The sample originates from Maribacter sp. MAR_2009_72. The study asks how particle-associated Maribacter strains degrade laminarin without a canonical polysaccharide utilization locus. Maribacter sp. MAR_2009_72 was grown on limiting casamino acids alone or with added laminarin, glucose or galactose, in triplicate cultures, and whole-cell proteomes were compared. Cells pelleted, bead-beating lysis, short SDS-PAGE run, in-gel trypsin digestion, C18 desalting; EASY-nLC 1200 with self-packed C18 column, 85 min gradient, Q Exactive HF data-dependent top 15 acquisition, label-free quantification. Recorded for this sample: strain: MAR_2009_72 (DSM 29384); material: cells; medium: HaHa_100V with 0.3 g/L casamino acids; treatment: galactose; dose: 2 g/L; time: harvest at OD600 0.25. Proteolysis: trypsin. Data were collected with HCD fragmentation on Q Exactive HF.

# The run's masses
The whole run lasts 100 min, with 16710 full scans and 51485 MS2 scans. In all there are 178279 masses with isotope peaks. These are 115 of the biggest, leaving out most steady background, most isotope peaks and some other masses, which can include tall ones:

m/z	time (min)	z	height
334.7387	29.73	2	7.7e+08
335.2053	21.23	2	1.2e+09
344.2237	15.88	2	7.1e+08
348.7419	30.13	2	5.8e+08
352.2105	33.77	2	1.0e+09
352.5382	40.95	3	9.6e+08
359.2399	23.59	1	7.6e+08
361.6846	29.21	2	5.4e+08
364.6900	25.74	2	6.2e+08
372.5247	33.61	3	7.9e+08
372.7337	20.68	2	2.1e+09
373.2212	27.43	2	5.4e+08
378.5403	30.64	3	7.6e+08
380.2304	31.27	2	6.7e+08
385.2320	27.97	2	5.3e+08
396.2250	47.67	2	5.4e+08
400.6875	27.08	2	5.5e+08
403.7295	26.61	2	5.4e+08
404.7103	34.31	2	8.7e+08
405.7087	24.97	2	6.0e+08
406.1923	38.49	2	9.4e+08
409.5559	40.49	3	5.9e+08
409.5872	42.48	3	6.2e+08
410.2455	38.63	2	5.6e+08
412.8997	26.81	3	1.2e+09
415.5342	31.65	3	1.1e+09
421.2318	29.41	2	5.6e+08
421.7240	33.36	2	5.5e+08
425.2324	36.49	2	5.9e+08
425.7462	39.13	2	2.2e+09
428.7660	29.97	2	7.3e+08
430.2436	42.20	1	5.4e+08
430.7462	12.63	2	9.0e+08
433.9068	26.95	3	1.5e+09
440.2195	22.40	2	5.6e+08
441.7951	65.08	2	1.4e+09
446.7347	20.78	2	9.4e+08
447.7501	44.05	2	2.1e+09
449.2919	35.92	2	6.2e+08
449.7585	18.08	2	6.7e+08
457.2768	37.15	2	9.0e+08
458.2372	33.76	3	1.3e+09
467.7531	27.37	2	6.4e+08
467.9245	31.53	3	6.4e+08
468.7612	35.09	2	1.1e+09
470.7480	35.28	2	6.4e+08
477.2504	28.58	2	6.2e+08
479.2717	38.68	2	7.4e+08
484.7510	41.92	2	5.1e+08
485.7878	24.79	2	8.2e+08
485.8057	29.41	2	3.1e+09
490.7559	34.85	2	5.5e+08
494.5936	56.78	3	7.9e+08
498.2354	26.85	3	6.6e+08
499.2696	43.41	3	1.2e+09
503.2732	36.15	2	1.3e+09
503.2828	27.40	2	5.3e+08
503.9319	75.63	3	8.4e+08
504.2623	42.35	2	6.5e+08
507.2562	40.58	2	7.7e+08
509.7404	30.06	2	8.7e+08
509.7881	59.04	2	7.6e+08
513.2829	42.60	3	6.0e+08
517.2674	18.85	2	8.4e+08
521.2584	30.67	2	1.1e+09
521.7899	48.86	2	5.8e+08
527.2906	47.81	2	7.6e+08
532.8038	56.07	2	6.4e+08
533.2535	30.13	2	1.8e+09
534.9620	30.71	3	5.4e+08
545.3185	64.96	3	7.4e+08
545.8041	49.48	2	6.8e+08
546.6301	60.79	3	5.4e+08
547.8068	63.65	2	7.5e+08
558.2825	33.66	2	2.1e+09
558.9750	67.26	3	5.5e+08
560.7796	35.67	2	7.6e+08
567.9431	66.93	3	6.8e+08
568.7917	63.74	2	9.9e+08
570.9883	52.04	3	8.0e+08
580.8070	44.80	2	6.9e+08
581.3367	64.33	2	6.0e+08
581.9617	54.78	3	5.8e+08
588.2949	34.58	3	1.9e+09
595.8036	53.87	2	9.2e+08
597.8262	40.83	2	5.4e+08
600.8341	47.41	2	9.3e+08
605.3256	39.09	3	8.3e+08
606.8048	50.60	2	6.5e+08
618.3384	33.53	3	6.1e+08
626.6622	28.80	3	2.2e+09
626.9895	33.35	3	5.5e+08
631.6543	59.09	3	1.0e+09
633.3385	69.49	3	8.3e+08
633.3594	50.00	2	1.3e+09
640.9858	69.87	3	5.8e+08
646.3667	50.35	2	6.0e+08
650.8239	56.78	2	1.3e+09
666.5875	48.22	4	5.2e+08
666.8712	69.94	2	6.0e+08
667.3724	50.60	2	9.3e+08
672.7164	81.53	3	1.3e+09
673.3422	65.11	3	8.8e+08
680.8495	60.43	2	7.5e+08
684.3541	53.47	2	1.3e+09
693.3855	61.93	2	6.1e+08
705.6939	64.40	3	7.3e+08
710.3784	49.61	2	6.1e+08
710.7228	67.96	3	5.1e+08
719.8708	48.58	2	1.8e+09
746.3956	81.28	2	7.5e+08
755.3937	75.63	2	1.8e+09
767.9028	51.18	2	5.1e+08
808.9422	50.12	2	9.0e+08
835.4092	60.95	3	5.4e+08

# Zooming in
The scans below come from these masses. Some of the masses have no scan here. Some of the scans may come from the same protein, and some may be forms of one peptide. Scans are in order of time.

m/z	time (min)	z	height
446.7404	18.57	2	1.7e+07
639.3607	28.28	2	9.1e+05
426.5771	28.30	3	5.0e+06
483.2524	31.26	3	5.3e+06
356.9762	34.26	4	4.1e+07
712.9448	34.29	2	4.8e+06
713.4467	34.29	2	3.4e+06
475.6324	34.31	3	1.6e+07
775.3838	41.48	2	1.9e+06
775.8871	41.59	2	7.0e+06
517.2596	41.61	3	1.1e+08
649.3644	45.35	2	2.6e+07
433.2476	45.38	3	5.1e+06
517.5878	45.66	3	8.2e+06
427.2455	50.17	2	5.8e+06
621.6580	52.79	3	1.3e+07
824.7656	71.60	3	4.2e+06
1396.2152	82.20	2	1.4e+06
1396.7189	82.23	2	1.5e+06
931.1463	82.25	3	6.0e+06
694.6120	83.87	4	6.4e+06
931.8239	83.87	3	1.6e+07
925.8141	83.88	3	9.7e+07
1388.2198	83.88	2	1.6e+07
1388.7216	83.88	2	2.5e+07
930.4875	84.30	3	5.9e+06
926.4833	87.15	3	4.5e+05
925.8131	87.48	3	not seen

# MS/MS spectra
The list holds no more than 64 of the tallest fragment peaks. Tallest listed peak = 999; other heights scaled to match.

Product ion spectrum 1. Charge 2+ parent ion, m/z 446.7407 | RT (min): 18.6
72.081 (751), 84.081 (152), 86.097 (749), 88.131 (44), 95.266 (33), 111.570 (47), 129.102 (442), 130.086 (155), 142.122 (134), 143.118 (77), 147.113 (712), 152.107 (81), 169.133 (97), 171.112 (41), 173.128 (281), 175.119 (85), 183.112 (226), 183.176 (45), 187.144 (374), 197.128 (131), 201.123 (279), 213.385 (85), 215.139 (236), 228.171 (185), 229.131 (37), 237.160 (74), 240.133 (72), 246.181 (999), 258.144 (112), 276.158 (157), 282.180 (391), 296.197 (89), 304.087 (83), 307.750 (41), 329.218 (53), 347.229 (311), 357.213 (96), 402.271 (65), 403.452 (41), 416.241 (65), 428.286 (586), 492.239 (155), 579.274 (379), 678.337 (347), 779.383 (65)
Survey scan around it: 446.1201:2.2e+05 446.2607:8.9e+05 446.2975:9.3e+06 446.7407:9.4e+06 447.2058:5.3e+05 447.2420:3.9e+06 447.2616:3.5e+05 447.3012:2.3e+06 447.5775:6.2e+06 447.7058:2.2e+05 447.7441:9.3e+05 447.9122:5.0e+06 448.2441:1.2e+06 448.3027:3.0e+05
Possible peptides:
- LTVSSETR	90%
What each peak is:
m/z 72.081: immonium V
m/z 86.097: immonium L/I
m/z 579.274: y5
m/z 187.144: a2
m/z 678.337: y6
m/z 215.139: b2
m/z 492.239: y4
m/z 197.128: b2-H2O
m/z 296.197: b3-H2O
m/z 175.119: y1
m/z 779.383: y7

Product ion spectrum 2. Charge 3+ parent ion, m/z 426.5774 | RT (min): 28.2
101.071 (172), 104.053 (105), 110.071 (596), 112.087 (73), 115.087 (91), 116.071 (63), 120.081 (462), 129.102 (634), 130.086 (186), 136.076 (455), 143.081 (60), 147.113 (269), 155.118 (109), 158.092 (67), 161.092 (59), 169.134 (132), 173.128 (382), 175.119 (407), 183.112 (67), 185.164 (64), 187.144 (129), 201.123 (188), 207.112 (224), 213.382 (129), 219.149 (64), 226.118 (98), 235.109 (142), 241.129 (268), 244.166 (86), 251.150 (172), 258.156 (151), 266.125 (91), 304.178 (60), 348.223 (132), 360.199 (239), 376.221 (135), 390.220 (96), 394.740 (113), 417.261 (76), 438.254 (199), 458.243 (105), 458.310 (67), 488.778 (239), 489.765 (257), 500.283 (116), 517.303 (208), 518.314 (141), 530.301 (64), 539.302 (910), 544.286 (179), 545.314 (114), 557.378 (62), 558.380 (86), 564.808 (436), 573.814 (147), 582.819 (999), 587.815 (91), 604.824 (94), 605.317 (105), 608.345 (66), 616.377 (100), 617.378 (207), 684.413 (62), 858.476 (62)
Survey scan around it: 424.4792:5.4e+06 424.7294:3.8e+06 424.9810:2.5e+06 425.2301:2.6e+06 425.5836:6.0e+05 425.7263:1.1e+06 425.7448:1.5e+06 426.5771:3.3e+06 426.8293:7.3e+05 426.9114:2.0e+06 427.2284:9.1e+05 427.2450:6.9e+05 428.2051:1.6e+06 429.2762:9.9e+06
Possible peptides:
- LSTTSSLLSGRR	99%
What each peak is:
m/z 582.819: y11 2+
m/z 539.302: y10 2+
m/z 175.119: y1
m/z 173.128: a2
m/z 488.778: y9 2+
m/z 438.254: y8 2+
m/z 201.123: b2
m/z 573.814: y11-H2O 2+
m/z 394.740: y7 2+
m/z 458.243: y4-NH3
m/z 112.087: immonium R-NH3
m/z 158.092: y1-NH3
m/z 183.112: b2-H2O
m/z 530.301: y10-H2O 2+
m/z 858.476: y8-NH3
m/z 684.413: y6-NH3

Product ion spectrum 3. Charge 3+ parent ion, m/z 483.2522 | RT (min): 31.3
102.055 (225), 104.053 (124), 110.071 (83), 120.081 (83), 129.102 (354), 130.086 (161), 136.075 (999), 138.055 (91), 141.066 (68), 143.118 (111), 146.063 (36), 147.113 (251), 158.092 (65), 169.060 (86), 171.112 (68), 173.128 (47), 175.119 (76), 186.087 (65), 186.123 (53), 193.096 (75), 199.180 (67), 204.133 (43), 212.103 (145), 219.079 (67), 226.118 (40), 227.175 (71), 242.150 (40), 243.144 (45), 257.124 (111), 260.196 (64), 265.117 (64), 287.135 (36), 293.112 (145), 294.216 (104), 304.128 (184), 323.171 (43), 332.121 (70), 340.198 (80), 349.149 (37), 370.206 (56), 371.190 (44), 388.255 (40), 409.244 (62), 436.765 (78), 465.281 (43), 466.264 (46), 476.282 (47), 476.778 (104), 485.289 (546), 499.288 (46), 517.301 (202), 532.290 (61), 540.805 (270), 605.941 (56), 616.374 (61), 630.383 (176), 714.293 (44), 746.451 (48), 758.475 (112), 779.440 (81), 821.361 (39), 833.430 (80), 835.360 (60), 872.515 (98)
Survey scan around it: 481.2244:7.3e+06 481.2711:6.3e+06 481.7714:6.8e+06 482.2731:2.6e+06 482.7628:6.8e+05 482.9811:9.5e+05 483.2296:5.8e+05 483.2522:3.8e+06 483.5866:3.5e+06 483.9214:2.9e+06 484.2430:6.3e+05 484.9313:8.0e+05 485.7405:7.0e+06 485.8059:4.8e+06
Possible peptides:
- EGYEPNKIEQIK	99%
What each peak is:
m/z 136.075: immonium Y
m/z 485.289: y8 2+
m/z 129.102: y1-H2O
m/z 540.805: y9-H2O 2+
m/z 147.113: y1
m/z 102.055: a1
m/z 517.301: y4
m/z 630.383: y5
m/z 130.086: y1-NH3
m/z 212.103: int. PN
m/z 293.112: int. YE
m/z 758.475: y6
m/z 476.778: y8-NH3 2+
m/z 872.515: y7
m/z 169.060: b2-H2O
m/z 340.198: int. PNK
m/z 436.765: y7 2+
m/z 332.121: b3-H2O
m/z 265.117: int. YE-CO
m/z 260.196: y2
m/z 476.282: y8-H2O 2+
m/z 499.288: y4-H2O
m/z 243.144: int. NK
m/z 371.190: int. IEQ
m/z 388.255: y3
m/z 242.150: int. QI

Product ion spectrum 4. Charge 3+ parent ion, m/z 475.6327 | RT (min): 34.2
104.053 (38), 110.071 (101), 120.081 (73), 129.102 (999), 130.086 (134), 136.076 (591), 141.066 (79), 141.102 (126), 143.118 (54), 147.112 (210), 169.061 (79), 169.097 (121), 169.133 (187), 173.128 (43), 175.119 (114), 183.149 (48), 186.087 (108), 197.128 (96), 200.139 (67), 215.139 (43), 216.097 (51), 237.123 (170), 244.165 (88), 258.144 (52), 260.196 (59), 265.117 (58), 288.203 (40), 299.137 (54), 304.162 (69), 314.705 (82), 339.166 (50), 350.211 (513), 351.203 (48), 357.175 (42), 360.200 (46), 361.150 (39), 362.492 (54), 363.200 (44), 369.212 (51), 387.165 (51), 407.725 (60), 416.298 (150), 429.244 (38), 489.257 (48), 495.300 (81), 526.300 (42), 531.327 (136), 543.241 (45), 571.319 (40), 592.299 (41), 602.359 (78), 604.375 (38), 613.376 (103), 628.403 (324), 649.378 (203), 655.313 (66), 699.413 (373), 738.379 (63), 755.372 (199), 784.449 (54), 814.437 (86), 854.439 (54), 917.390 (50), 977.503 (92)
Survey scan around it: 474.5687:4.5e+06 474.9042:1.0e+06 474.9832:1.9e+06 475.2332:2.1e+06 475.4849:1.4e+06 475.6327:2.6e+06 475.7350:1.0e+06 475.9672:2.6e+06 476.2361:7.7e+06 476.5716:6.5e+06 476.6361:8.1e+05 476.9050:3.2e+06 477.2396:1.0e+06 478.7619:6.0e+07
Possible peptides:
- AKELNLKPLASIK	90%
What each peak is:
m/z 129.102: y1-H2O
m/z 628.403: y6
m/z 147.112: y1
m/z 531.327: b10-NH3 2+
m/z 130.086: y1-NH3
m/z 613.376: y11 2+
m/z 314.705: y6 2+
m/z 200.139: b2
m/z 260.196: y2
m/z 604.375: y11-H2O 2+

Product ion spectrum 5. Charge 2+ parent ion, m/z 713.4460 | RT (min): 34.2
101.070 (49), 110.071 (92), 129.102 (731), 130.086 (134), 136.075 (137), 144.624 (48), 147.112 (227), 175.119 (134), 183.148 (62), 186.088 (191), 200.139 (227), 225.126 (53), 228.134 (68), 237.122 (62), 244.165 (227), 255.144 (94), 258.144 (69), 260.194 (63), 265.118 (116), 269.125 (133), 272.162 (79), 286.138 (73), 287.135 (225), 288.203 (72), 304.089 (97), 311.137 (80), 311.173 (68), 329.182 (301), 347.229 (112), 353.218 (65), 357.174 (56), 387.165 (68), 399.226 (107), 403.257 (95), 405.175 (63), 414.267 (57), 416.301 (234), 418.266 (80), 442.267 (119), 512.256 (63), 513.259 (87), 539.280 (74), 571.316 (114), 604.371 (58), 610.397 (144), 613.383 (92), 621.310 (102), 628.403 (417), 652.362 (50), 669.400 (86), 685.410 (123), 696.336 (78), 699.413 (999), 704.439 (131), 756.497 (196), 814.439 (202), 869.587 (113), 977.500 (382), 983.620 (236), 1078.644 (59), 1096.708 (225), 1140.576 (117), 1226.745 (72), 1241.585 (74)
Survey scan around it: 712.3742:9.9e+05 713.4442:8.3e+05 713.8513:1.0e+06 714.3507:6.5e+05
Possible peptides:
- AKELNLKPLASIK with an M+1 precursor	99%
What each peak is:
m/z 129.102: y1-H2O
m/z 628.403: y6
m/z 329.182: b3
m/z 983.620: y9
m/z 200.139: b2
m/z 147.112: y1
m/z 1096.708: y10
m/z 756.497: y7
m/z 610.397: y6-H2O
m/z 130.086: y1-NH3
m/z 704.439: p-NH3 2+
m/z 442.267: b4
m/z 869.587: y8
m/z 347.229: y3
m/z 613.383: y11 2+
m/z 669.400: b6
m/z 418.266: y4
m/z 272.162: int. LAS
m/z 539.280: b5-NH3
m/z 311.173: b3-H2O
m/z 260.194: y2
m/z 1078.644: b10
m/z 604.371: y11-H2O 2+
m/z 357.174: int. ELN
m/z 652.362: b6-NH3

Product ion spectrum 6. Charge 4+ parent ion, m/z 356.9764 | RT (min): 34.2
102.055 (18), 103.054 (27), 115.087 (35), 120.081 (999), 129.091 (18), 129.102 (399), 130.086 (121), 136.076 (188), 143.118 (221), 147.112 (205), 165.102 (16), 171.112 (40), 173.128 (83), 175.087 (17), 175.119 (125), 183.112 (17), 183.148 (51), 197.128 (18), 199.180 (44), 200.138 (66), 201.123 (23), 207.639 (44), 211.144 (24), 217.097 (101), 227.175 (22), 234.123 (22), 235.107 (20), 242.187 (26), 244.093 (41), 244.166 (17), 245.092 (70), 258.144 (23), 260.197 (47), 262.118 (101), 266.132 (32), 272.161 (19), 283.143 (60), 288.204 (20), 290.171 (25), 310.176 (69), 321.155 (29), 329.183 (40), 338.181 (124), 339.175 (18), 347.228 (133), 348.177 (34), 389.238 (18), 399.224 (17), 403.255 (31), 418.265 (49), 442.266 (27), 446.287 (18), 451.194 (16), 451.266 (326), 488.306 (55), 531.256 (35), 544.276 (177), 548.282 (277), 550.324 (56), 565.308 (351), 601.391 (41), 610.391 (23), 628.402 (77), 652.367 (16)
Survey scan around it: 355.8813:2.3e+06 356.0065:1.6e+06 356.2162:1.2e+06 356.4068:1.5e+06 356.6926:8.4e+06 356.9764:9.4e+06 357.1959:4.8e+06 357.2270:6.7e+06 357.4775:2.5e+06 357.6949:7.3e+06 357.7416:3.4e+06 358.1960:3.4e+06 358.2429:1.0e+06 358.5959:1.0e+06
The same neutral mass as scan 4, in a different charge state and at about the same time. Recurring here: scan 4's b2, y1, y2 and y6.
Possible peptides:
- AKELNLKPLASIK	99%
What each peak is:
m/z 129.102: y1-H2O
m/z 147.112: y1
m/z 347.228: y3
m/z 130.086: y1-NH3
m/z 628.402: y6
m/z 200.138: b2
m/z 418.265: y4
m/z 260.197: y2
m/z 329.183: b3
m/z 442.266: b4
m/z 242.187: y2-H2O
m/z 201.123: y4-NH3 2+
m/z 610.391: y6-H2O
m/z 389.238: b11 3+
m/z 102.055: immonium E
m/z 183.112: b2-NH3
m/z 652.367: b6-NH3

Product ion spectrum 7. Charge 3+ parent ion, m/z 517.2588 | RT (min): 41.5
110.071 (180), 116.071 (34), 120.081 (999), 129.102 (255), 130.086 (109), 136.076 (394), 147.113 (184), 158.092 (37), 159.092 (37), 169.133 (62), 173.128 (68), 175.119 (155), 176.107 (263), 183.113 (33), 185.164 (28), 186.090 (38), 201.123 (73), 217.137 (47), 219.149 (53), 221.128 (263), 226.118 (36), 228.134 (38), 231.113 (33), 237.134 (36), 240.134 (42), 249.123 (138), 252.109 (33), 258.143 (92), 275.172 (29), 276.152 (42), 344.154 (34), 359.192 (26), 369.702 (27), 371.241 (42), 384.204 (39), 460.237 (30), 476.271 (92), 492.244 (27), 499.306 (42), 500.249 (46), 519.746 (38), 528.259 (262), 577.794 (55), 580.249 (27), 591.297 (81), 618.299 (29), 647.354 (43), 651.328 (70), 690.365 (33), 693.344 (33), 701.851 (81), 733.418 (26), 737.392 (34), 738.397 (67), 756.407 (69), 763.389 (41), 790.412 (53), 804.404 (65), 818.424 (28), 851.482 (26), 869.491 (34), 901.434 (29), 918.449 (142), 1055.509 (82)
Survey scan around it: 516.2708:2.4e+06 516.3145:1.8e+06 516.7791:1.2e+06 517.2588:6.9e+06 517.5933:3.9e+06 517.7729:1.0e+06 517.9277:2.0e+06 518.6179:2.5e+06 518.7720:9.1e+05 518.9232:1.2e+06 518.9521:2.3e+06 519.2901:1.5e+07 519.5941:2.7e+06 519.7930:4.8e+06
Possible peptides:
- FTFVHNNVDSLEK	99%
What each peak is:
m/z 120.081: immonium F
m/z 221.128: a2
m/z 528.259: y9 2+
m/z 129.102: y1-H2O
m/z 147.113: y1
m/z 110.071: immonium H
m/z 918.449: y8
m/z 249.123: b2
m/z 130.086: y1-NH3
m/z 258.143: y2-H2O
m/z 476.271: y4
m/z 1055.509: y9
m/z 701.851: y12 2+
m/z 591.297: y5
m/z 201.123: int. SL
m/z 651.328: y11 2+
m/z 173.128: int. SL-CO
m/z 804.404: y7
m/z 577.794: y10 2+
m/z 276.152: y2
m/z 384.204: int. FVH
m/z 519.746: y9-NH3 2+
m/z 237.134: int. VH
m/z 183.113: int. SL-H2O
m/z 252.109: int. HN
m/z 690.365: y6
m/z 231.113: b2-H2O
m/z 693.344: y12-NH3 2+

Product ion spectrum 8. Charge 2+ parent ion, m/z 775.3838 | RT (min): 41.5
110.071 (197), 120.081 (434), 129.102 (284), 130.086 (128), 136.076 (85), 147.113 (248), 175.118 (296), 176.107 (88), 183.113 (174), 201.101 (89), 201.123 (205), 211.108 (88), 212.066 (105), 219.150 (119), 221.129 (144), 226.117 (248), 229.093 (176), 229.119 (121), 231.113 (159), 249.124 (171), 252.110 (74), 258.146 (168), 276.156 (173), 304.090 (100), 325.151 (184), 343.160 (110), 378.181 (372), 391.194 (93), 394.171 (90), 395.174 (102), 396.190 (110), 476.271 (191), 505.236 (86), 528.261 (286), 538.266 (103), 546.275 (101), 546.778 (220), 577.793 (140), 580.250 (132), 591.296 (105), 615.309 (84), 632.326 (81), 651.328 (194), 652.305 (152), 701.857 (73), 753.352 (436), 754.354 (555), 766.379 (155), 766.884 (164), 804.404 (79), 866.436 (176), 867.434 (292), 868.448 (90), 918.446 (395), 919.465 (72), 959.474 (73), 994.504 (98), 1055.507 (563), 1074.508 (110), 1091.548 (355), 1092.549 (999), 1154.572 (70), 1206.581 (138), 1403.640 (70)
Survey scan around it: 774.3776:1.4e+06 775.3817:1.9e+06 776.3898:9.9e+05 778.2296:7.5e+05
Same neutral mass as scan 7, in a different charge state and at about the same time. Shared peaks include scan 7's y5, y7, y8, y9, y9 2+, y10 2+, y11 2+ and y12 2+.
Possible peptides:
- FTFVHNNVDSLEK	99%
What each peak is:
m/z 1055.507: y9
m/z 120.081: immonium F
m/z 918.446: y8
m/z 378.181: b3-H2O
m/z 528.261: y9 2+
m/z 129.102: y1-H2O
m/z 147.113: y1
m/z 201.123: int. SL
m/z 110.071: immonium H
m/z 651.328: y11 2+
m/z 476.271: y4
m/z 229.093: int. NN
m/z 183.113: int. SL-H2O
m/z 276.156: y2
m/z 249.124: b2
m/z 258.146: y2-H2O
m/z 766.884: p-NH3 2+
m/z 231.113: b2-H2O
m/z 766.379: p-H2O 2+
m/z 221.129: a2
m/z 577.793: y10 2+
m/z 130.086: y1-NH3
m/z 396.190: b3
m/z 1074.508: b9
m/z 591.296: y5
m/z 632.326: b5
m/z 804.404: y7
m/z 252.110: int. HN
m/z 959.474: b8
m/z 701.857: y12 2+
m/z 1154.572: y10
m/z 1403.640: b12
Probable co-eluting peptide: EVNNPQITFNTDR/2 at m/z 774.38, with y1 175.118, b2 229.119, b3 343.160, y3 391.194, y4 505.236, y5 652.305, y6 753.352, y7 866.436, y9 1091.548

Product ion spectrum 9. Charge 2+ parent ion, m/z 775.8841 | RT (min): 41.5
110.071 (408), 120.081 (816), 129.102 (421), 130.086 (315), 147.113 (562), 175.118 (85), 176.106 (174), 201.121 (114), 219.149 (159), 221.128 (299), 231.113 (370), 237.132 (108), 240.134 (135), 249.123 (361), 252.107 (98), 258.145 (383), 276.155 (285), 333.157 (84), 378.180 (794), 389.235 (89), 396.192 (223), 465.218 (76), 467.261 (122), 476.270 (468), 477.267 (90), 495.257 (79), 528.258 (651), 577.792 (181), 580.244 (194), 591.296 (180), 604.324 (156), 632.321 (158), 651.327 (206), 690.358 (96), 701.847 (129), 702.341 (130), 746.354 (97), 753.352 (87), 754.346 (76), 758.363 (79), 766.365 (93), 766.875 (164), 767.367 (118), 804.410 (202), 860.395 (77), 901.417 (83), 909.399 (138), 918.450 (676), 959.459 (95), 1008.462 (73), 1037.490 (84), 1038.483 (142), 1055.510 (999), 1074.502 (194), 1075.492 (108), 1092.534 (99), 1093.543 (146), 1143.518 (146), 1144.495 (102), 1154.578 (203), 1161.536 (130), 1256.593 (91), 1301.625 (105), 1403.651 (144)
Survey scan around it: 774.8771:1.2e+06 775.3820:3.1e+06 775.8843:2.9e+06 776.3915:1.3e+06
Possible peptides:
- FTFVHNNVDSLEK with an M+1 precursor	99%
What each peak is:
m/z 1055.510: y9
m/z 120.081: immonium F
m/z 378.180: b3-H2O
m/z 918.450: y8
m/z 528.258: y9 2+
m/z 147.113: y1
m/z 476.270: y4
m/z 129.102: y1-H2O
m/z 110.071: immonium H
m/z 258.145: y2-H2O
m/z 231.113: b2-H2O
m/z 249.123: b2
m/z 130.086: y1-NH3
m/z 221.128: a2
m/z 276.155: y2
m/z 396.192: b3
m/z 651.327: y11 2+
m/z 1154.578: y10
m/z 804.410: y7
m/z 1074.502: b9
m/z 577.792: y10 2+
m/z 591.296: y5
m/z 766.875: p-NH3 2+
m/z 632.321: b5
m/z 604.324: a5
m/z 1143.518: b10-H2O
m/z 1403.651: b12
m/z 1038.483: y9-NH3
m/z 702.341: b12 2+
m/z 1161.536: b10
m/z 701.847: y12 2+
m/z 467.261: a4
m/z 201.121: int. SL
m/z 237.132: int. VH
m/z 1301.625: y11
m/z 1144.495: b10-NH3
m/z 252.107: int. HN
m/z 746.354: b6
m/z 690.358: y6
m/z 959.459: b8
m/z 1256.593: b11-H2O
m/z 389.235: y3
m/z 1037.490: y9-H2O
m/z 901.417: y8-NH3
m/z 495.257: b4
m/z 860.395: b7
m/z 465.218: int. VHNN

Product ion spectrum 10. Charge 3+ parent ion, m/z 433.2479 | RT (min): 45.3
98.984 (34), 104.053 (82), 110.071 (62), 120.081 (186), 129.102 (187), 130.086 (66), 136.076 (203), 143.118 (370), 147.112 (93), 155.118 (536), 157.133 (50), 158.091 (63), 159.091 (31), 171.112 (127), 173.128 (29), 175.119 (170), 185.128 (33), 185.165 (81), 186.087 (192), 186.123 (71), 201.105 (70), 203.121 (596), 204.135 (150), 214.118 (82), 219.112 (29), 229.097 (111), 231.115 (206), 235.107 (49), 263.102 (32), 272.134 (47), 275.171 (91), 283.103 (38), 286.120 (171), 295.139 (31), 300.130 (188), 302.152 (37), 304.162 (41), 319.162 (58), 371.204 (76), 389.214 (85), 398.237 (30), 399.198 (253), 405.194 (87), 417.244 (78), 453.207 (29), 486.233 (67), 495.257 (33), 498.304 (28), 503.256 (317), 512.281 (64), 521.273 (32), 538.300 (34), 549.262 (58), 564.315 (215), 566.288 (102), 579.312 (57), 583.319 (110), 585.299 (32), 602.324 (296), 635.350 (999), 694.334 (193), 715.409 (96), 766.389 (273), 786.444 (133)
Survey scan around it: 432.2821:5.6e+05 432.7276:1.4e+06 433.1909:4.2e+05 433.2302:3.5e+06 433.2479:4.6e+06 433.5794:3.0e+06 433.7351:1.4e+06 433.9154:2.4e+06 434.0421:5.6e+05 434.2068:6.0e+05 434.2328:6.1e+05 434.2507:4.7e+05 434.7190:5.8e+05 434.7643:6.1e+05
Possible peptides:
- NANVIALVNNAGK	99%
What each peak is:
m/z 503.256: y5
m/z 602.324: y6
m/z 399.198: b4
m/z 186.087: b2
m/z 300.130: b3
m/z 129.102: y1-H2O
m/z 204.135: y2
m/z 786.444: y8
m/z 583.319: b6
m/z 566.288: b6-NH3
m/z 715.409: y7
m/z 147.112: y1
m/z 275.171: y3
m/z 389.214: y4
m/z 371.204: y4-H2O
m/z 186.123: y2-H2O
m/z 486.233: y5-NH3
m/z 130.086: y1-NH3
m/z 512.281: b5
m/z 158.091: a2
m/z 272.134: a3
m/z 283.103: b3-NH3
m/z 495.257: b5-NH3
m/z 585.299: y6-NH3
m/z 398.237: int. ANVI

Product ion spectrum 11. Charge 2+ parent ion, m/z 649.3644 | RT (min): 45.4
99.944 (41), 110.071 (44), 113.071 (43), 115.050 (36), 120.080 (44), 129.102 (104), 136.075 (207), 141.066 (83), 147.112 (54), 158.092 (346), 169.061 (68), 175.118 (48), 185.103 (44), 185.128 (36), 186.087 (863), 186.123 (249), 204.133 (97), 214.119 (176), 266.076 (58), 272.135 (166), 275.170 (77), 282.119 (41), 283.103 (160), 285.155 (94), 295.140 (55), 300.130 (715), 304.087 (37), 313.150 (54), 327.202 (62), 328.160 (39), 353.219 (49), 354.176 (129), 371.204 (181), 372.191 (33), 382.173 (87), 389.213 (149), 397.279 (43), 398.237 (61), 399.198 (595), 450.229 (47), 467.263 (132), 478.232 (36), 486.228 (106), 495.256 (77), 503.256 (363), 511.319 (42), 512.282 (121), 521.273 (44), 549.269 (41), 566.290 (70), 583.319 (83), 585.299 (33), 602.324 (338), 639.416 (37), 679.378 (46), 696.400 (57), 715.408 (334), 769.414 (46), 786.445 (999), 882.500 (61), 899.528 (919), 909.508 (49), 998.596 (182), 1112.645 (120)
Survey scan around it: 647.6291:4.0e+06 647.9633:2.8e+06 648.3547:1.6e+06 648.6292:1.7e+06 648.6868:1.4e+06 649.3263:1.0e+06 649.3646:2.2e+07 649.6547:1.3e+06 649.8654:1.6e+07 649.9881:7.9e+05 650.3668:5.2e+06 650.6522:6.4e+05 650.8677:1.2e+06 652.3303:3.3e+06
Same neutral mass as scan 10, at another charge and at about the same time. Recurring here: that scan's y1, y2, y3, y4, y5, y6, y7 and y8.
Possible peptides:
- NANVIALVNNAGK	99%
What each peak is:
m/z 786.445: y8
m/z 899.528: y9
m/z 186.087: b2
m/z 300.130: b3
m/z 399.198: b4
m/z 503.256: y5
m/z 158.092: a2
m/z 602.324: y6
m/z 715.408: y7
m/z 186.123: y2-H2O
m/z 998.596: y10
m/z 371.204: y4-H2O
m/z 214.119: int. NV
m/z 272.135: a3
m/z 283.103: b3-NH3
m/z 389.213: y4
m/z 512.282: b5
m/z 1112.645: y11
m/z 486.228: y5-NH3
m/z 129.102: y1-H2O
m/z 204.133: y2
m/z 285.155: int. ANV
m/z 382.173: b4-NH3
m/z 583.319: b6
m/z 275.170: y3
m/z 495.256: b5-NH3
m/z 566.290: b6-NH3
m/z 169.061: b2-NH3
m/z 327.202: int. NVI
m/z 398.237: int. ANVI
m/z 882.500: y9-NH3
m/z 696.400: b7
m/z 147.112: y1
m/z 909.508: b9
m/z 679.378: b7-NH3
m/z 769.414: y8-NH3
m/z 397.279: int. VIAL
m/z 282.119: b3-H2O
m/z 328.160: int. VNN
m/z 185.128: int. IA
m/z 585.299: y6-NH3
m/z 372.191: y4-NH3

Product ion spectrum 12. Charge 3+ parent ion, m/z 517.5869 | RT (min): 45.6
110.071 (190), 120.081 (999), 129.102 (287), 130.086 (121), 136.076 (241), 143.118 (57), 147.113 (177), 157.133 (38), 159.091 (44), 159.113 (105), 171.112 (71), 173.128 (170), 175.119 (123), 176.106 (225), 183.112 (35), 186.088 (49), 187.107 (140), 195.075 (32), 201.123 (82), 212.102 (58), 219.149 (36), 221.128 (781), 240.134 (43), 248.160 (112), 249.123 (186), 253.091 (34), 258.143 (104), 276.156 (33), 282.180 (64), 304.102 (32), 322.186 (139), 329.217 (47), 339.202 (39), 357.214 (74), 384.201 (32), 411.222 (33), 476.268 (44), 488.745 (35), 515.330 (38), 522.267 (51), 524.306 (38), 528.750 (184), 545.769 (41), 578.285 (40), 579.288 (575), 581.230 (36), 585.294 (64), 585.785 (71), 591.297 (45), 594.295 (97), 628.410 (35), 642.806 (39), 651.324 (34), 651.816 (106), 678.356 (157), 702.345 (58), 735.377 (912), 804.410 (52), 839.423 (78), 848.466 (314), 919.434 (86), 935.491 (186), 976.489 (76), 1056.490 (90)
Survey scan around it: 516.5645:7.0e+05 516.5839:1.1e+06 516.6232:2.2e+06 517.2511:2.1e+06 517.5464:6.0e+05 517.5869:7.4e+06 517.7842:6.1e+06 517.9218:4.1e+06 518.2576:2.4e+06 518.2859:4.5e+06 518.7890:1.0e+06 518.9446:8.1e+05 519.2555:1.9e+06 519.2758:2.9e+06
Against scan 7, this peptide measures about 0.98 Da heavier. Shared peaks include scan 7's b2, y1, y2, y4, y5 and y7. Moved by the same mass, divided by the ion's charge: scan 7's y8 to 919.434, y9 to 1056.490, y9 2+ to 528.750, y10 2+ to 578.285, y11 2+ to 651.816.
Possible peptides:
- FTFVHN(deam)NVDSLEK	95%
- FTFVHNN(deam)VDSLEK	5%
Positional isomers that this scan does not fully resolve.
What each peak is (top candidate):
m/z 120.081: immonium F
m/z 221.128: a2
m/z 129.102: y1-H2O
m/z 110.071: immonium H
m/z 249.123: b2
m/z 528.750: y9 2+
m/z 147.113: y1
m/z 130.086: y1-NH3
m/z 651.816: y11 2+
m/z 258.143: y2-H2O
m/z 1056.490: y9
m/z 919.434: y8
m/z 702.345: y12 2+
m/z 804.410: y7
m/z 591.297: y5
m/z 476.268: y4
m/z 578.285: y10 2+
m/z 642.806: y11-H2O 2+
m/z 276.156: y2
m/z 384.201: int. FVH

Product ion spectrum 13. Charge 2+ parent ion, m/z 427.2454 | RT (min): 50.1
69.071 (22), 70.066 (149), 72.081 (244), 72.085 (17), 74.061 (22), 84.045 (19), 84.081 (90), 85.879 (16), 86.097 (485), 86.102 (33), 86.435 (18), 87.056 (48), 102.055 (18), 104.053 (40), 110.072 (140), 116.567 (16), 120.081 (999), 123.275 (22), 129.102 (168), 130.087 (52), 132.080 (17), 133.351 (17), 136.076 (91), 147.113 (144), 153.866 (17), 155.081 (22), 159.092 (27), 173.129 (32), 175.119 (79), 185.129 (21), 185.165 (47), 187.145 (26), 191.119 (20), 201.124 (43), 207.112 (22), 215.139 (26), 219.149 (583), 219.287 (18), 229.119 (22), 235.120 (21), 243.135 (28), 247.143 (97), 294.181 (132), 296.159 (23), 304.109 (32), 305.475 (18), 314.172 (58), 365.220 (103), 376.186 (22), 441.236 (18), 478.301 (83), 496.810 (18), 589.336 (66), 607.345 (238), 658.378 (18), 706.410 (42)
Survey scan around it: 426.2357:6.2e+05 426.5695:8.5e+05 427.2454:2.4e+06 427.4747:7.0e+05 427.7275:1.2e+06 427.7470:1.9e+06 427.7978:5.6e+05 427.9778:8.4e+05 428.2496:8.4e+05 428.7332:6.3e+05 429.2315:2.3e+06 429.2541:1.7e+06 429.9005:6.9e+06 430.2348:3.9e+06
Possible peptides:
- FVELAFK	99%
What each peak is:
m/z 120.081: immonium F
m/z 219.149: a2
m/z 86.097: immonium L/I
m/z 72.081: immonium V
m/z 607.345: y5
m/z 129.102: y1-H2O
m/z 147.113: y1
m/z 294.181: y2
m/z 365.220: y3
m/z 247.143: b2
m/z 84.081: immonium K-NH3
m/z 478.301: y4
m/z 589.336: y5-H2O
m/z 314.172: int. ELA
m/z 130.087: y1-NH3
m/z 201.124: int. VE-CO
m/z 706.410: y6
m/z 243.135: int. EL
m/z 215.139: int. EL-CO
m/z 296.159: int. ELA-H2O
m/z 229.119: int. VE
m/z 376.186: b3
m/z 185.129: int. LA
m/z 84.045: immonium E-H2O
m/z 102.055: immonium E

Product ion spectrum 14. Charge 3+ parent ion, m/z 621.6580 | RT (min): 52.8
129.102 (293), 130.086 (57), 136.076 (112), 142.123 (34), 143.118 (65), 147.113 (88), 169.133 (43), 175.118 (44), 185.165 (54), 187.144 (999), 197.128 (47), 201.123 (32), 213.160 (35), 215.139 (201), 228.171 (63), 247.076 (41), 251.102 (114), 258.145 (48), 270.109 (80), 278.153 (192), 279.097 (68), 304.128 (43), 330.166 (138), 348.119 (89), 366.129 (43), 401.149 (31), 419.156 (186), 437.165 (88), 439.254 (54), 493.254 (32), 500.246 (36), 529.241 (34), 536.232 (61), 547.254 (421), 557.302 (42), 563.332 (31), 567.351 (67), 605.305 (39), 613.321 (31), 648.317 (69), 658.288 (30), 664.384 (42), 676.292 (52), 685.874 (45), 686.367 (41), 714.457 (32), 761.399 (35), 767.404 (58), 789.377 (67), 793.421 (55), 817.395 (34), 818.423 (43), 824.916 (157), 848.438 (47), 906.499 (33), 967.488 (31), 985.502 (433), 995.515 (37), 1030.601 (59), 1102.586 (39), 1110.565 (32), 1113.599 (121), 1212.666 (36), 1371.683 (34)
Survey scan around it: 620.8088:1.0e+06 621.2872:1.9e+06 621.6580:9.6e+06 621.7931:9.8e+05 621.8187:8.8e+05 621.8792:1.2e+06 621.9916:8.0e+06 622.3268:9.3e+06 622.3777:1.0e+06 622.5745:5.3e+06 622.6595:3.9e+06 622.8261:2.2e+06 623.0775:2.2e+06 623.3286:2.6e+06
Possible peptides:
- TLDYSAVKPVLEPGDMK	99%
What each peak is:
m/z 187.144: a2
m/z 985.502: y9
m/z 547.254: y5
m/z 129.102: y1-H2O
m/z 215.139: b2
m/z 278.153: y2
m/z 824.916: y15 2+
m/z 330.166: b3
m/z 1113.599: y10
m/z 251.102: int. YS
m/z 136.076: immonium Y
m/z 348.119: int. DYS-H2O
m/z 147.113: y1
m/z 437.165: int. DYSA
m/z 270.109: int. PGD
m/z 279.097: int. DY
m/z 789.377: y7
m/z 228.171: int. VK
m/z 767.404: y14 2+
m/z 130.086: y1-NH3
m/z 185.165: int. VL-CO
m/z 439.254: int. PVLE
m/z 676.292: y6
m/z 258.145: int. SAV
m/z 197.128: b2-H2O
m/z 685.874: y13 2+
m/z 366.129: int. DYS
m/z 557.302: y10 2+
m/z 247.076: int. DM
m/z 1212.666: y11
m/z 213.160: int. VL
m/z 529.241: y5-H2O
m/z 493.254: y9 2+
m/z 401.149: int. PGDM
m/z 967.488: y9-H2O
m/z 658.288: y6-H2O

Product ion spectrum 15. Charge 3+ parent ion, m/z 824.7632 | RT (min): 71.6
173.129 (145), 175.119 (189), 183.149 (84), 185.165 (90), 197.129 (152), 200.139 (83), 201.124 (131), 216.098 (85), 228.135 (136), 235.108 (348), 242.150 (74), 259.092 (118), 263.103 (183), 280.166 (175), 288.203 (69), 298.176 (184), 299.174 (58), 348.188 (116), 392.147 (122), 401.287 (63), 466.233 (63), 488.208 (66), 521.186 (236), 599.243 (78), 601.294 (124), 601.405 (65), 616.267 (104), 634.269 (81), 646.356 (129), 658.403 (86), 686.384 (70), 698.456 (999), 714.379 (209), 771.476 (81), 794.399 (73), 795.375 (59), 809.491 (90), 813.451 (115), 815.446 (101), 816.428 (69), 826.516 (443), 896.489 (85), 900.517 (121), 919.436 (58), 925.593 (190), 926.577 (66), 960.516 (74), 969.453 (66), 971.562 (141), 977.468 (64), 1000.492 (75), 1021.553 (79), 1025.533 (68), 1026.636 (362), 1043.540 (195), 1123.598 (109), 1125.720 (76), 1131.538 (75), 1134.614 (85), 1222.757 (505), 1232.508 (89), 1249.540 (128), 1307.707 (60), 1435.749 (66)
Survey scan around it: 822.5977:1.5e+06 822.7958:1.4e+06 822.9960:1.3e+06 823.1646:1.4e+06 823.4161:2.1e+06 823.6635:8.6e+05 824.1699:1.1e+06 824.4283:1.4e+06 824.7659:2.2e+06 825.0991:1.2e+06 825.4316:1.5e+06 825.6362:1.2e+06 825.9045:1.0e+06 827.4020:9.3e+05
Possible peptides:
- DFEEINTNTNAPVTVQPSLLLR with an M+1 precursor	95%
What each peak is:
m/z 698.456: y6
m/z 1222.757: y11
m/z 826.516: y7
m/z 1026.636: y9
m/z 235.108: a2
m/z 521.186: b4
m/z 925.593: y8
m/z 175.119: y1
m/z 298.176: int. PVT
m/z 263.103: b2
m/z 280.166: int. PVT-H2O
m/z 197.129: int. PV
m/z 173.129: int. VT-CO
m/z 228.135: int. IN
m/z 201.124: int. VT
m/z 1249.540: b11
m/z 392.147: b3
m/z 259.092: int. EE
m/z 616.267: b5-H2O
m/z 809.491: y7-NH3
m/z 1232.508: b11-NH3
m/z 216.098: int. NT
m/z 200.139: int. IN-CO
m/z 634.269: b5
m/z 288.203: y2
m/z 601.405: y5
m/z 401.287: y3

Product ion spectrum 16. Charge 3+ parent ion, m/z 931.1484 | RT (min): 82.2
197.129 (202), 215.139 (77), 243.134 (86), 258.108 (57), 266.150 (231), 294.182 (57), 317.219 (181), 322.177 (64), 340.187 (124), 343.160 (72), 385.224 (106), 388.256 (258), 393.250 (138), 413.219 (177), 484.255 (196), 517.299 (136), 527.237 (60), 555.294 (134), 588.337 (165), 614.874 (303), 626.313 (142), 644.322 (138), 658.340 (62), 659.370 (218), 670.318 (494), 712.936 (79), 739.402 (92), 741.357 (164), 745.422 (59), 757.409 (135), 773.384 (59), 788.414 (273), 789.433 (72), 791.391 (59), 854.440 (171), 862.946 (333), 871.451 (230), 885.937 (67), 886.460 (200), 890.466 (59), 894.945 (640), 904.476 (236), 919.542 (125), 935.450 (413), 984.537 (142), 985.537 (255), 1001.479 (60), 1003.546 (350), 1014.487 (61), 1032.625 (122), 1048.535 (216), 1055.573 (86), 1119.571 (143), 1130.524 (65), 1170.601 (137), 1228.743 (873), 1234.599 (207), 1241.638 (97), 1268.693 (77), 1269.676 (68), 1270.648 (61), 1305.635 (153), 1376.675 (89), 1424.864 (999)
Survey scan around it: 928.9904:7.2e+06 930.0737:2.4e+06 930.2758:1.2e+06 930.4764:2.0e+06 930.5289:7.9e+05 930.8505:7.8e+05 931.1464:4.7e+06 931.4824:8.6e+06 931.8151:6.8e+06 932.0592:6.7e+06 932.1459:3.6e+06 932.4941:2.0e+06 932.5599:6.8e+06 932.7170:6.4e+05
Possible peptides:
- VGADTSIIFVPPAFAADAIM(ox)EAAEAGIK	99%
What each peak is:
m/z 894.945: y18 2+
m/z 935.450: y9
m/z 1003.546: b10
m/z 862.946: y18-CH4SO 2+
m/z 788.414: y8
m/z 388.256: y4
m/z 985.537: b10-H2O
m/z 904.476: b9
m/z 266.150: int. PPA
m/z 871.451: y9-CH4SO
m/z 659.370: y7
m/z 1048.535: y10
m/z 1234.599: y12
m/z 197.129: int. VP
m/z 886.460: b9-H2O
m/z 484.255: int. PPAFA
m/z 317.219: y3
m/z 413.219: int. PPAF
m/z 588.337: y6
m/z 1305.635: y13
m/z 1119.571: y11
m/z 626.313: b7-H2O
m/z 984.537: y10-CH4SO
m/z 644.322: b7
m/z 1170.601: y12-CH4SO
m/z 517.299: y5
m/z 757.409: b8
m/z 555.294: int. PPAFAA
m/z 1241.638: y13-CH4SO
m/z 739.402: b8-H2O
m/z 1376.675: y14
m/z 1055.573: y11-CH4SO
m/z 1268.693: b13
m/z 343.160: b4
m/z 885.937: y18-H2O 2+
m/z 258.108: int. AAD
m/z 294.182: int. VPP
Probable co-eluting peptide: ELPVPVPVLGTFINVLR/2 at m/z 932.06, with b2 243.134, b3 340.187, y8 919.542, y9 1032.625, y11 1228.743, y13 1424.864

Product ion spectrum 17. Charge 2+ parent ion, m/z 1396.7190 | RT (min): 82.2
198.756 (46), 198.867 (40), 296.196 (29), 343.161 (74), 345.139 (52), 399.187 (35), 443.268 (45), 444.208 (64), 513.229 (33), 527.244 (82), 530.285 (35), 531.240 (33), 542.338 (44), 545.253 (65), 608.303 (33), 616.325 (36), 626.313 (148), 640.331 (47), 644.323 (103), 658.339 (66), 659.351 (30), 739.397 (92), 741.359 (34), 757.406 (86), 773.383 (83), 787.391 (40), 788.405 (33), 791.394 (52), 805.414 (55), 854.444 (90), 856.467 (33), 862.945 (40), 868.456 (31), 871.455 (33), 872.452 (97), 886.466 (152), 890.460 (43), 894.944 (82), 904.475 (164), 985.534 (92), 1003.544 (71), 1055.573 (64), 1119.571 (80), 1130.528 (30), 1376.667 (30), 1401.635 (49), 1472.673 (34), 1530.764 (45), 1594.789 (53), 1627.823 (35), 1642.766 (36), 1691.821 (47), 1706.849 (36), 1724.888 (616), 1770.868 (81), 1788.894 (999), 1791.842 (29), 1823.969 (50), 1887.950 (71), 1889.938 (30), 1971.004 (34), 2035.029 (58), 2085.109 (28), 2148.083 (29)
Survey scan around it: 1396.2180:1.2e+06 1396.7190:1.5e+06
Possible peptides:
- VGADTSIIFVPPAFAADAIM(ox)EAAEAGIK with an M+1 precursor	90%
What each peak is:
m/z 1788.894: y18
m/z 1724.888: y18-CH4SO
m/z 904.475: b9
m/z 886.466: b9-H2O
m/z 626.313: b7-H2O
m/z 644.323: b7
m/z 872.452: y9-CH4SO isotope
m/z 985.534: b10-H2O
m/z 739.397: b8-H2O
m/z 757.406: b8
m/z 894.944: y18 2+
m/z 1770.868: y18-H2O
m/z 1119.571: y11
m/z 343.161: b4
m/z 1887.950: y19
m/z 1003.544: b10
m/z 444.208: b5
m/z 1055.573: y11-CH4SO
m/z 2035.029: y20
m/z 1594.789: y16
m/z 345.139: int. GADT
m/z 1691.821: y17
m/z 862.945: y18-CH4SO 2+
m/z 616.325: a7
m/z 1627.823: y17-CH4SO
m/z 531.240: b6
m/z 513.229: b6-H2O
m/z 871.455: y9-CH4SO
m/z 788.405: y8
m/z 1376.667: y14
m/z 2148.083: y21

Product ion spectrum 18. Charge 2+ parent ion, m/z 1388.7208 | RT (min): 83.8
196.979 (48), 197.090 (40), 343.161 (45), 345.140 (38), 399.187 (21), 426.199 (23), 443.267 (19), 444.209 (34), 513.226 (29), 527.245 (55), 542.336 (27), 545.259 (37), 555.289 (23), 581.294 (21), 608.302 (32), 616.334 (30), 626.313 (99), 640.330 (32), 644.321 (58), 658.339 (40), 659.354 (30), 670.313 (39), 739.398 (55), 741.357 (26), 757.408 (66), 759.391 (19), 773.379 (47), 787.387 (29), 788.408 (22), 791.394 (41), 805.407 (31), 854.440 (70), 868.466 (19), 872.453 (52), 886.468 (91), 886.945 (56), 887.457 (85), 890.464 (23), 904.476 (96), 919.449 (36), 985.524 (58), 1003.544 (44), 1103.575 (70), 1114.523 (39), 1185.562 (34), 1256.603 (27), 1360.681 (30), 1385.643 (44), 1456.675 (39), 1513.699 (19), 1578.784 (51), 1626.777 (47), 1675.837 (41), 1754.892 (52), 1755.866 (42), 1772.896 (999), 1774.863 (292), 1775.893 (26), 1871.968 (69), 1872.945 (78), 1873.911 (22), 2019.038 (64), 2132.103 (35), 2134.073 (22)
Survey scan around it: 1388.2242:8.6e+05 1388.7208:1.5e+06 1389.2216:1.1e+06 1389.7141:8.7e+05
Possible peptides:
- VGADTSIIFVPPAFAADAIMEAAEAGIK with an M+1 precursor	90%
What each peak is:
m/z 1772.896: y18
m/z 626.313: b7-H2O
m/z 904.476: b9
m/z 886.468: b9-H2O
m/z 1103.575: y11
m/z 1871.968: y19
m/z 757.408: b8
m/z 2019.038: y20
m/z 644.321: b7
m/z 985.524: b10-H2O
m/z 886.945: y18 2+
m/z 739.398: b8-H2O
m/z 1754.892: y18-H2O
m/z 1578.784: y16
m/z 343.161: b4
m/z 1003.544: b10
m/z 1755.866: y18-NH3
m/z 1675.837: y17
m/z 345.140: int. GADT
m/z 919.449: y9
m/z 2132.103: y21
m/z 444.209: b5
m/z 616.334: a7
m/z 1360.681: y14
m/z 513.226: b6-H2O
m/z 555.289: int. PPAFAA
m/z 426.199: b5-H2O
m/z 788.408: y8

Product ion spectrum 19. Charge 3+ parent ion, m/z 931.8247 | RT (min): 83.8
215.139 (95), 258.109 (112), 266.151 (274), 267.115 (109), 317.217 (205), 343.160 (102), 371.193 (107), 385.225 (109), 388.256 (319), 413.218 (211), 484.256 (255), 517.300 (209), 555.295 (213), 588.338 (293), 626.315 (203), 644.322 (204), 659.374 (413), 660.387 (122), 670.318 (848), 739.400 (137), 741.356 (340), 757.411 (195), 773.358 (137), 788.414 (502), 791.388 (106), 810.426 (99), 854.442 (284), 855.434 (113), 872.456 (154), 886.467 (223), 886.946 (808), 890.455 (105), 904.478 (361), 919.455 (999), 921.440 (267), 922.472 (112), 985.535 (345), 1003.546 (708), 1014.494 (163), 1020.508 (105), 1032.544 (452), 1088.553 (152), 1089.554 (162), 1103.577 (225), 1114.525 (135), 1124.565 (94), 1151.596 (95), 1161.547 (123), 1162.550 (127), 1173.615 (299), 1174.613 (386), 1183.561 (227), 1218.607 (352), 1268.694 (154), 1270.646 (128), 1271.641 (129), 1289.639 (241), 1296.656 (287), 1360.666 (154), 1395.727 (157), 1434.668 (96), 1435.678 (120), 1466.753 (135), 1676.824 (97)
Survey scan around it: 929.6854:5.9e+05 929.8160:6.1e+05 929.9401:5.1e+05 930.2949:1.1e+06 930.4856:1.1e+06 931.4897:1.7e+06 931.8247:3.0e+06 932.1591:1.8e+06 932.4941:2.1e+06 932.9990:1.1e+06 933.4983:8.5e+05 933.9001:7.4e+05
Possible peptides:
- VGADTSIIFVP(ox)PAFAADAIMEAAEAGIK with an M+2 precursor	45%
- VGADTSIIFVPP(ox)AFAADAIMEAAEAGIK with an M+2 precursor	45%
Positional isomers that this scan does not fully resolve.
What each peak is (top candidate):
m/z 919.455: y9
m/z 1003.546: b10
m/z 788.414: y8
m/z 1032.544: y10
m/z 659.374: y7
m/z 1174.613: y23 2+
m/z 904.478: b9
m/z 1218.607: y12
m/z 985.535: b10-H2O
m/z 388.256: y4
m/z 588.338: y6
m/z 1289.639: y13
m/z 1103.577: y11
m/z 886.467: b9-H2O
m/z 517.300: y5
m/z 317.217: y3
m/z 644.322: b7
m/z 626.315: b7-H2O
m/z 757.411: b8
m/z 1360.666: y14
m/z 739.400: b8-H2O
m/z 1271.641: y13-H2O
m/z 855.434: y25 3+
m/z 258.109: int. AAD
m/z 371.193: int. ADAI
m/z 343.160: b4

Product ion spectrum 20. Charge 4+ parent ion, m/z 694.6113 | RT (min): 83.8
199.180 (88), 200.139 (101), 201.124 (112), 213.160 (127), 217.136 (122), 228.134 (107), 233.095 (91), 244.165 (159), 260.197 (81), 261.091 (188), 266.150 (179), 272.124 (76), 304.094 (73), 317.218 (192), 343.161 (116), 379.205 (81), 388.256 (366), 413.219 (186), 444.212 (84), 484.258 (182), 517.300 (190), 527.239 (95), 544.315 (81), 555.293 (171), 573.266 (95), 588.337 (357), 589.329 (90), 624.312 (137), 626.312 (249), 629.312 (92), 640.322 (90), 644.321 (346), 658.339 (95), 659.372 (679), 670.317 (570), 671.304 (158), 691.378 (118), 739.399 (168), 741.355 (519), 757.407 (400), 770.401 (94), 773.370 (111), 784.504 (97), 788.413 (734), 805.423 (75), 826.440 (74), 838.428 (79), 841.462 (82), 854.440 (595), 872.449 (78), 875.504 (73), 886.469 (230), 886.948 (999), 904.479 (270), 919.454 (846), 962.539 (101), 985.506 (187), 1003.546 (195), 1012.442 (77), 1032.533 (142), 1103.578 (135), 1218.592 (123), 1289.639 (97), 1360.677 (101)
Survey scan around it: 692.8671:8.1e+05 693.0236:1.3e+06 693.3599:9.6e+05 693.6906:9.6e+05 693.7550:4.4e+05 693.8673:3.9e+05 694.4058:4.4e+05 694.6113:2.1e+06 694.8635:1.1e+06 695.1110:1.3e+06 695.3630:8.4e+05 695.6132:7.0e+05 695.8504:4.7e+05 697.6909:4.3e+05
Relative to scan 16, the neutral mass is about 16.01 Da lighter. Recurring here: that scan's b9, b10, y3, y4, y5, y6, y7 and y8. Moved by the same mass: scan 16's y9 to 919.454, y10 to 1032.533, y11 to 1103.578, y12 to 1218.592, y13 to 1289.639.
Possible peptides:
- VGADTSIIFVPPAFAADAIMEAAEAGIK	99%
What each peak is:
m/z 886.948: y18 2+
m/z 919.454: y9
m/z 788.413: y8
m/z 659.372: y7
m/z 757.407: b8
m/z 388.256: y4
m/z 588.337: y6
m/z 644.321: b7
m/z 904.479: b9
m/z 626.312: b7-H2O
m/z 886.469: b9-H2O
m/z 1003.546: b10
m/z 317.218: y3
m/z 517.300: y5
m/z 261.091: int. ME
m/z 413.219: int. PPAF
m/z 484.258: int. PPAFA
m/z 266.150: int. PPA
m/z 555.293: int. PPAFAA
m/z 739.399: b8-H2O
m/z 1032.533: y10
m/z 1103.578: y11
m/z 1218.592: y12
m/z 343.161: b4
m/z 201.124: int. SI
m/z 228.134: b3
m/z 1360.677: y14
m/z 200.139: a3
m/z 1289.639: y13
m/z 573.266: int. PAFAAD
m/z 770.401: y8-H2O
m/z 233.095: int. ME-CO
m/z 444.212: b5
m/z 260.197: y2
m/z 838.428: y17 2+
m/z 272.124: int. EAA

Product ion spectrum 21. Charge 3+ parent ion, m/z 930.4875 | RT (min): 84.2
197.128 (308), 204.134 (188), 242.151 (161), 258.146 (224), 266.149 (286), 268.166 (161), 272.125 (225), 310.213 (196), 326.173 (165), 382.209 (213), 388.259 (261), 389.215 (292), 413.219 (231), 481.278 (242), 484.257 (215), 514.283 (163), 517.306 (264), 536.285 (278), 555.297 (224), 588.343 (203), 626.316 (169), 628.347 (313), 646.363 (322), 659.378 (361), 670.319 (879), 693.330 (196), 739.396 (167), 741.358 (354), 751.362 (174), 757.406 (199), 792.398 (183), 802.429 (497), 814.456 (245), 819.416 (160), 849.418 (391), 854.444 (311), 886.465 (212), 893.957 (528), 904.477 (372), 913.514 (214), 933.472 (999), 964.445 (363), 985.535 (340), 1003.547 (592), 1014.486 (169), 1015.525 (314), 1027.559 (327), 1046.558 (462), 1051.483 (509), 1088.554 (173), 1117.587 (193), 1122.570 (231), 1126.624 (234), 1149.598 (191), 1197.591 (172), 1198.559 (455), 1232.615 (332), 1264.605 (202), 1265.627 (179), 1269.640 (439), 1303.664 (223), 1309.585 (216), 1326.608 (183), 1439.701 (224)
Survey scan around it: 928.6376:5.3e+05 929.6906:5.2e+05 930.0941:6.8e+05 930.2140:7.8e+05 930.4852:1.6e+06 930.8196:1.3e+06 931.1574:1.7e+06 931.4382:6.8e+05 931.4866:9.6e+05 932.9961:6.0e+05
Possible peptides:
- VGADTSIIFVPPAFAADAIME(me)AAEAGIK	40%
What each peak is:
m/z 933.472: y9
m/z 1003.547: b10
m/z 893.957: y18 2+
m/z 802.429: y8
m/z 1046.558: y10
m/z 904.477: b9
m/z 659.378: y7
m/z 985.535: b10-H2O
m/z 1232.615: y12
m/z 266.149: int. PPA
m/z 517.306: y5
m/z 388.259: y4
m/z 413.219: int. PPAF
m/z 272.125: int. AAE
m/z 555.297: int. PPAFAA
m/z 1303.664: y13
m/z 484.257: int. PPAFA
m/z 886.465: b9-H2O
m/z 588.343: y6
m/z 757.406: b8
m/z 1117.587: y11
m/z 626.316: b7-H2O
m/z 739.396: b8-H2O
m/z 242.151: int. AGI

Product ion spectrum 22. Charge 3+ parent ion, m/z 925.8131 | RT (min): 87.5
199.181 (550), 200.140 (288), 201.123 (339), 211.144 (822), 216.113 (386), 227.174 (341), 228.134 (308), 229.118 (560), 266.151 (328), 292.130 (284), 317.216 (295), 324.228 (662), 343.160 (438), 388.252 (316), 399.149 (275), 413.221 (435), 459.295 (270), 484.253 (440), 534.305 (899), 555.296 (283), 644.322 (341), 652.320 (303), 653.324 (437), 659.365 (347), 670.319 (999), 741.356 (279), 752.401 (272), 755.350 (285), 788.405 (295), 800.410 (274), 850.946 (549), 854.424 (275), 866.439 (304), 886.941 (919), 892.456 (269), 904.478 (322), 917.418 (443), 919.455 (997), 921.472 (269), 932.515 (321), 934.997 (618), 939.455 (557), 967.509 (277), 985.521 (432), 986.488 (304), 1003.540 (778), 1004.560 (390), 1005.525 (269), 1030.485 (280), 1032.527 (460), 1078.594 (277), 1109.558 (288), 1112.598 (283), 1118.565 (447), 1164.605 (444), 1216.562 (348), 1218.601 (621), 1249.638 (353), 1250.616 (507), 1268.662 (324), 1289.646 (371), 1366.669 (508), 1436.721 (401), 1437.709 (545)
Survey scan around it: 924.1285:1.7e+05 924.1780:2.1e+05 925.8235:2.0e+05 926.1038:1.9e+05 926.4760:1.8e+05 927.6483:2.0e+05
Same neutral mass as scan 20, at another charge, but 4 min later. Shared peaks include scan 20's y4, y7, y8, y9, y10, y12, y13 and y18 2+.
Possible peptides:
- VGADTSIIFVPPAFAADAIMEAAEAGIK	90%
What each peak is:
m/z 919.455: y9
m/z 886.941: y18 2+
m/z 1003.540: b10
m/z 1218.601: y12
m/z 1032.527: y10
m/z 484.253: int. PPAFA
m/z 343.160: b4
m/z 985.521: b10-H2O
m/z 1289.646: y13
m/z 659.365: y7
m/z 644.322: b7
m/z 266.151: int. PPA
m/z 1268.662: b13
m/z 904.478: b9
m/z 388.252: y4
m/z 228.134: b3
m/z 788.405: y8
m/z 317.216: y3
m/z 200.140: a3

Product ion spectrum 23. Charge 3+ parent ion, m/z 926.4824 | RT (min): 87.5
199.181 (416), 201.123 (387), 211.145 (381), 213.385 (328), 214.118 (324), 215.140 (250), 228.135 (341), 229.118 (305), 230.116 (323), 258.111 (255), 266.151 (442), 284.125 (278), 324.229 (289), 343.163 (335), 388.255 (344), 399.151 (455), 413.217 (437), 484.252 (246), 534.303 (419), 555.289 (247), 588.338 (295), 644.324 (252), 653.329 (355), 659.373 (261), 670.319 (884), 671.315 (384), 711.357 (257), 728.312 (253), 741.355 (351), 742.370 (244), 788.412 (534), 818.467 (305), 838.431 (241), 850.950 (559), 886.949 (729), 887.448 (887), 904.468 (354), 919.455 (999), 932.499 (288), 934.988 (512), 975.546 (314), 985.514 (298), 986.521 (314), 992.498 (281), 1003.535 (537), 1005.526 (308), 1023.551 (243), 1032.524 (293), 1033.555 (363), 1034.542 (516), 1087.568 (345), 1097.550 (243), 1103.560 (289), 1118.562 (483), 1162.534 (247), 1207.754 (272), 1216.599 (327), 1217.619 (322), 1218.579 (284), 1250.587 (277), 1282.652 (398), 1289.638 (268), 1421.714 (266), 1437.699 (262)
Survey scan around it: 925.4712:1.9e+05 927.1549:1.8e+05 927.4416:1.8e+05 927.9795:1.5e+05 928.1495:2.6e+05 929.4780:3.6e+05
Possible peptides:
- VGADTSIIFVPPAFAADAIMEAAEAGIK with an M+2 precursor	99%
What each peak is:
m/z 919.455: y9
m/z 887.448: y18 2+ isotope
m/z 886.949: y18 2+
m/z 1003.535: b10
m/z 788.412: y8
m/z 266.151: int. PPA
m/z 413.217: int. PPAF
m/z 904.468: b9
m/z 388.255: y4
m/z 228.135: b3
m/z 343.163: b4
m/z 975.546: a10
m/z 588.338: y6
m/z 1032.524: y10
m/z 1103.560: y11
m/z 1289.638: y13
m/z 659.373: y7
m/z 644.324: b7
m/z 555.289: int. PPAFAA
m/z 484.252: int. PPAFA
m/z 838.431: y17 2+

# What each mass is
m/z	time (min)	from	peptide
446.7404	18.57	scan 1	LTVSSETR
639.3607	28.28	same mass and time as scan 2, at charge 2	LSTTSSLLSGRR
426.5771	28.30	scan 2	LSTTSSLLSGRR
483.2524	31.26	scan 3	EGYEPNKIEQIK
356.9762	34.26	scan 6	AKELNLKPLASIK
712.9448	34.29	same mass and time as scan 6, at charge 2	AKELNLKPLASIK
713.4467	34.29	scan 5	AKELNLKPLASIK with an M+1 precursor
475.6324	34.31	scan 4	AKELNLKPLASIK
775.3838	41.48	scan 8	FTFVHNNVDSLEK
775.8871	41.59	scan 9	FTFVHNNVDSLEK with an M+1 precursor
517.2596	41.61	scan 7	FTFVHNNVDSLEK
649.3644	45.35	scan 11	NANVIALVNNAGK
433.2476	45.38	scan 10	NANVIALVNNAGK
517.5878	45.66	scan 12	FTFVHN(deam)NVDSLEK (site uncertain)
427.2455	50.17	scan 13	FVELAFK
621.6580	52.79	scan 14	TLDYSAVKPVLEPGDMK
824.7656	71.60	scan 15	DFEEINTNTNAPVTVQPSLLLR with an M+1 precursor
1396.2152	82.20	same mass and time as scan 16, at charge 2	VGADTSIIFVPPAFAADAIM(ox)EAAEAGIK
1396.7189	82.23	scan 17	VGADTSIIFVPPAFAADAIM(ox)EAAEAGIK with an M+1 precursor
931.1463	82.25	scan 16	VGADTSIIFVPPAFAADAIM(ox)EAAEAGIK
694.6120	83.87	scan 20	VGADTSIIFVPPAFAADAIMEAAEAGIK
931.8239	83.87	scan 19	VGADTSIIFVP(ox)PAFAADAIMEAAEAGIK with an M+2 precursor (site uncertain)
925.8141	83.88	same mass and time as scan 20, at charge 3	VGADTSIIFVPPAFAADAIMEAAEAGIK
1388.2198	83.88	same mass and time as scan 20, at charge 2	VGADTSIIFVPPAFAADAIMEAAEAGIK
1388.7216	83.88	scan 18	VGADTSIIFVPPAFAADAIMEAAEAGIK with an M+1 precursor
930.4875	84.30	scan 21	VGADTSIIFVPPAFAADAIME(me)AAEAGIK (only a guess)
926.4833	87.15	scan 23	VGADTSIIFVPPAFAADAIMEAAEAGIK with an M+2 precursor
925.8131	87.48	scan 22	VGADTSIIFVPPAFAADAIMEAAEAGIK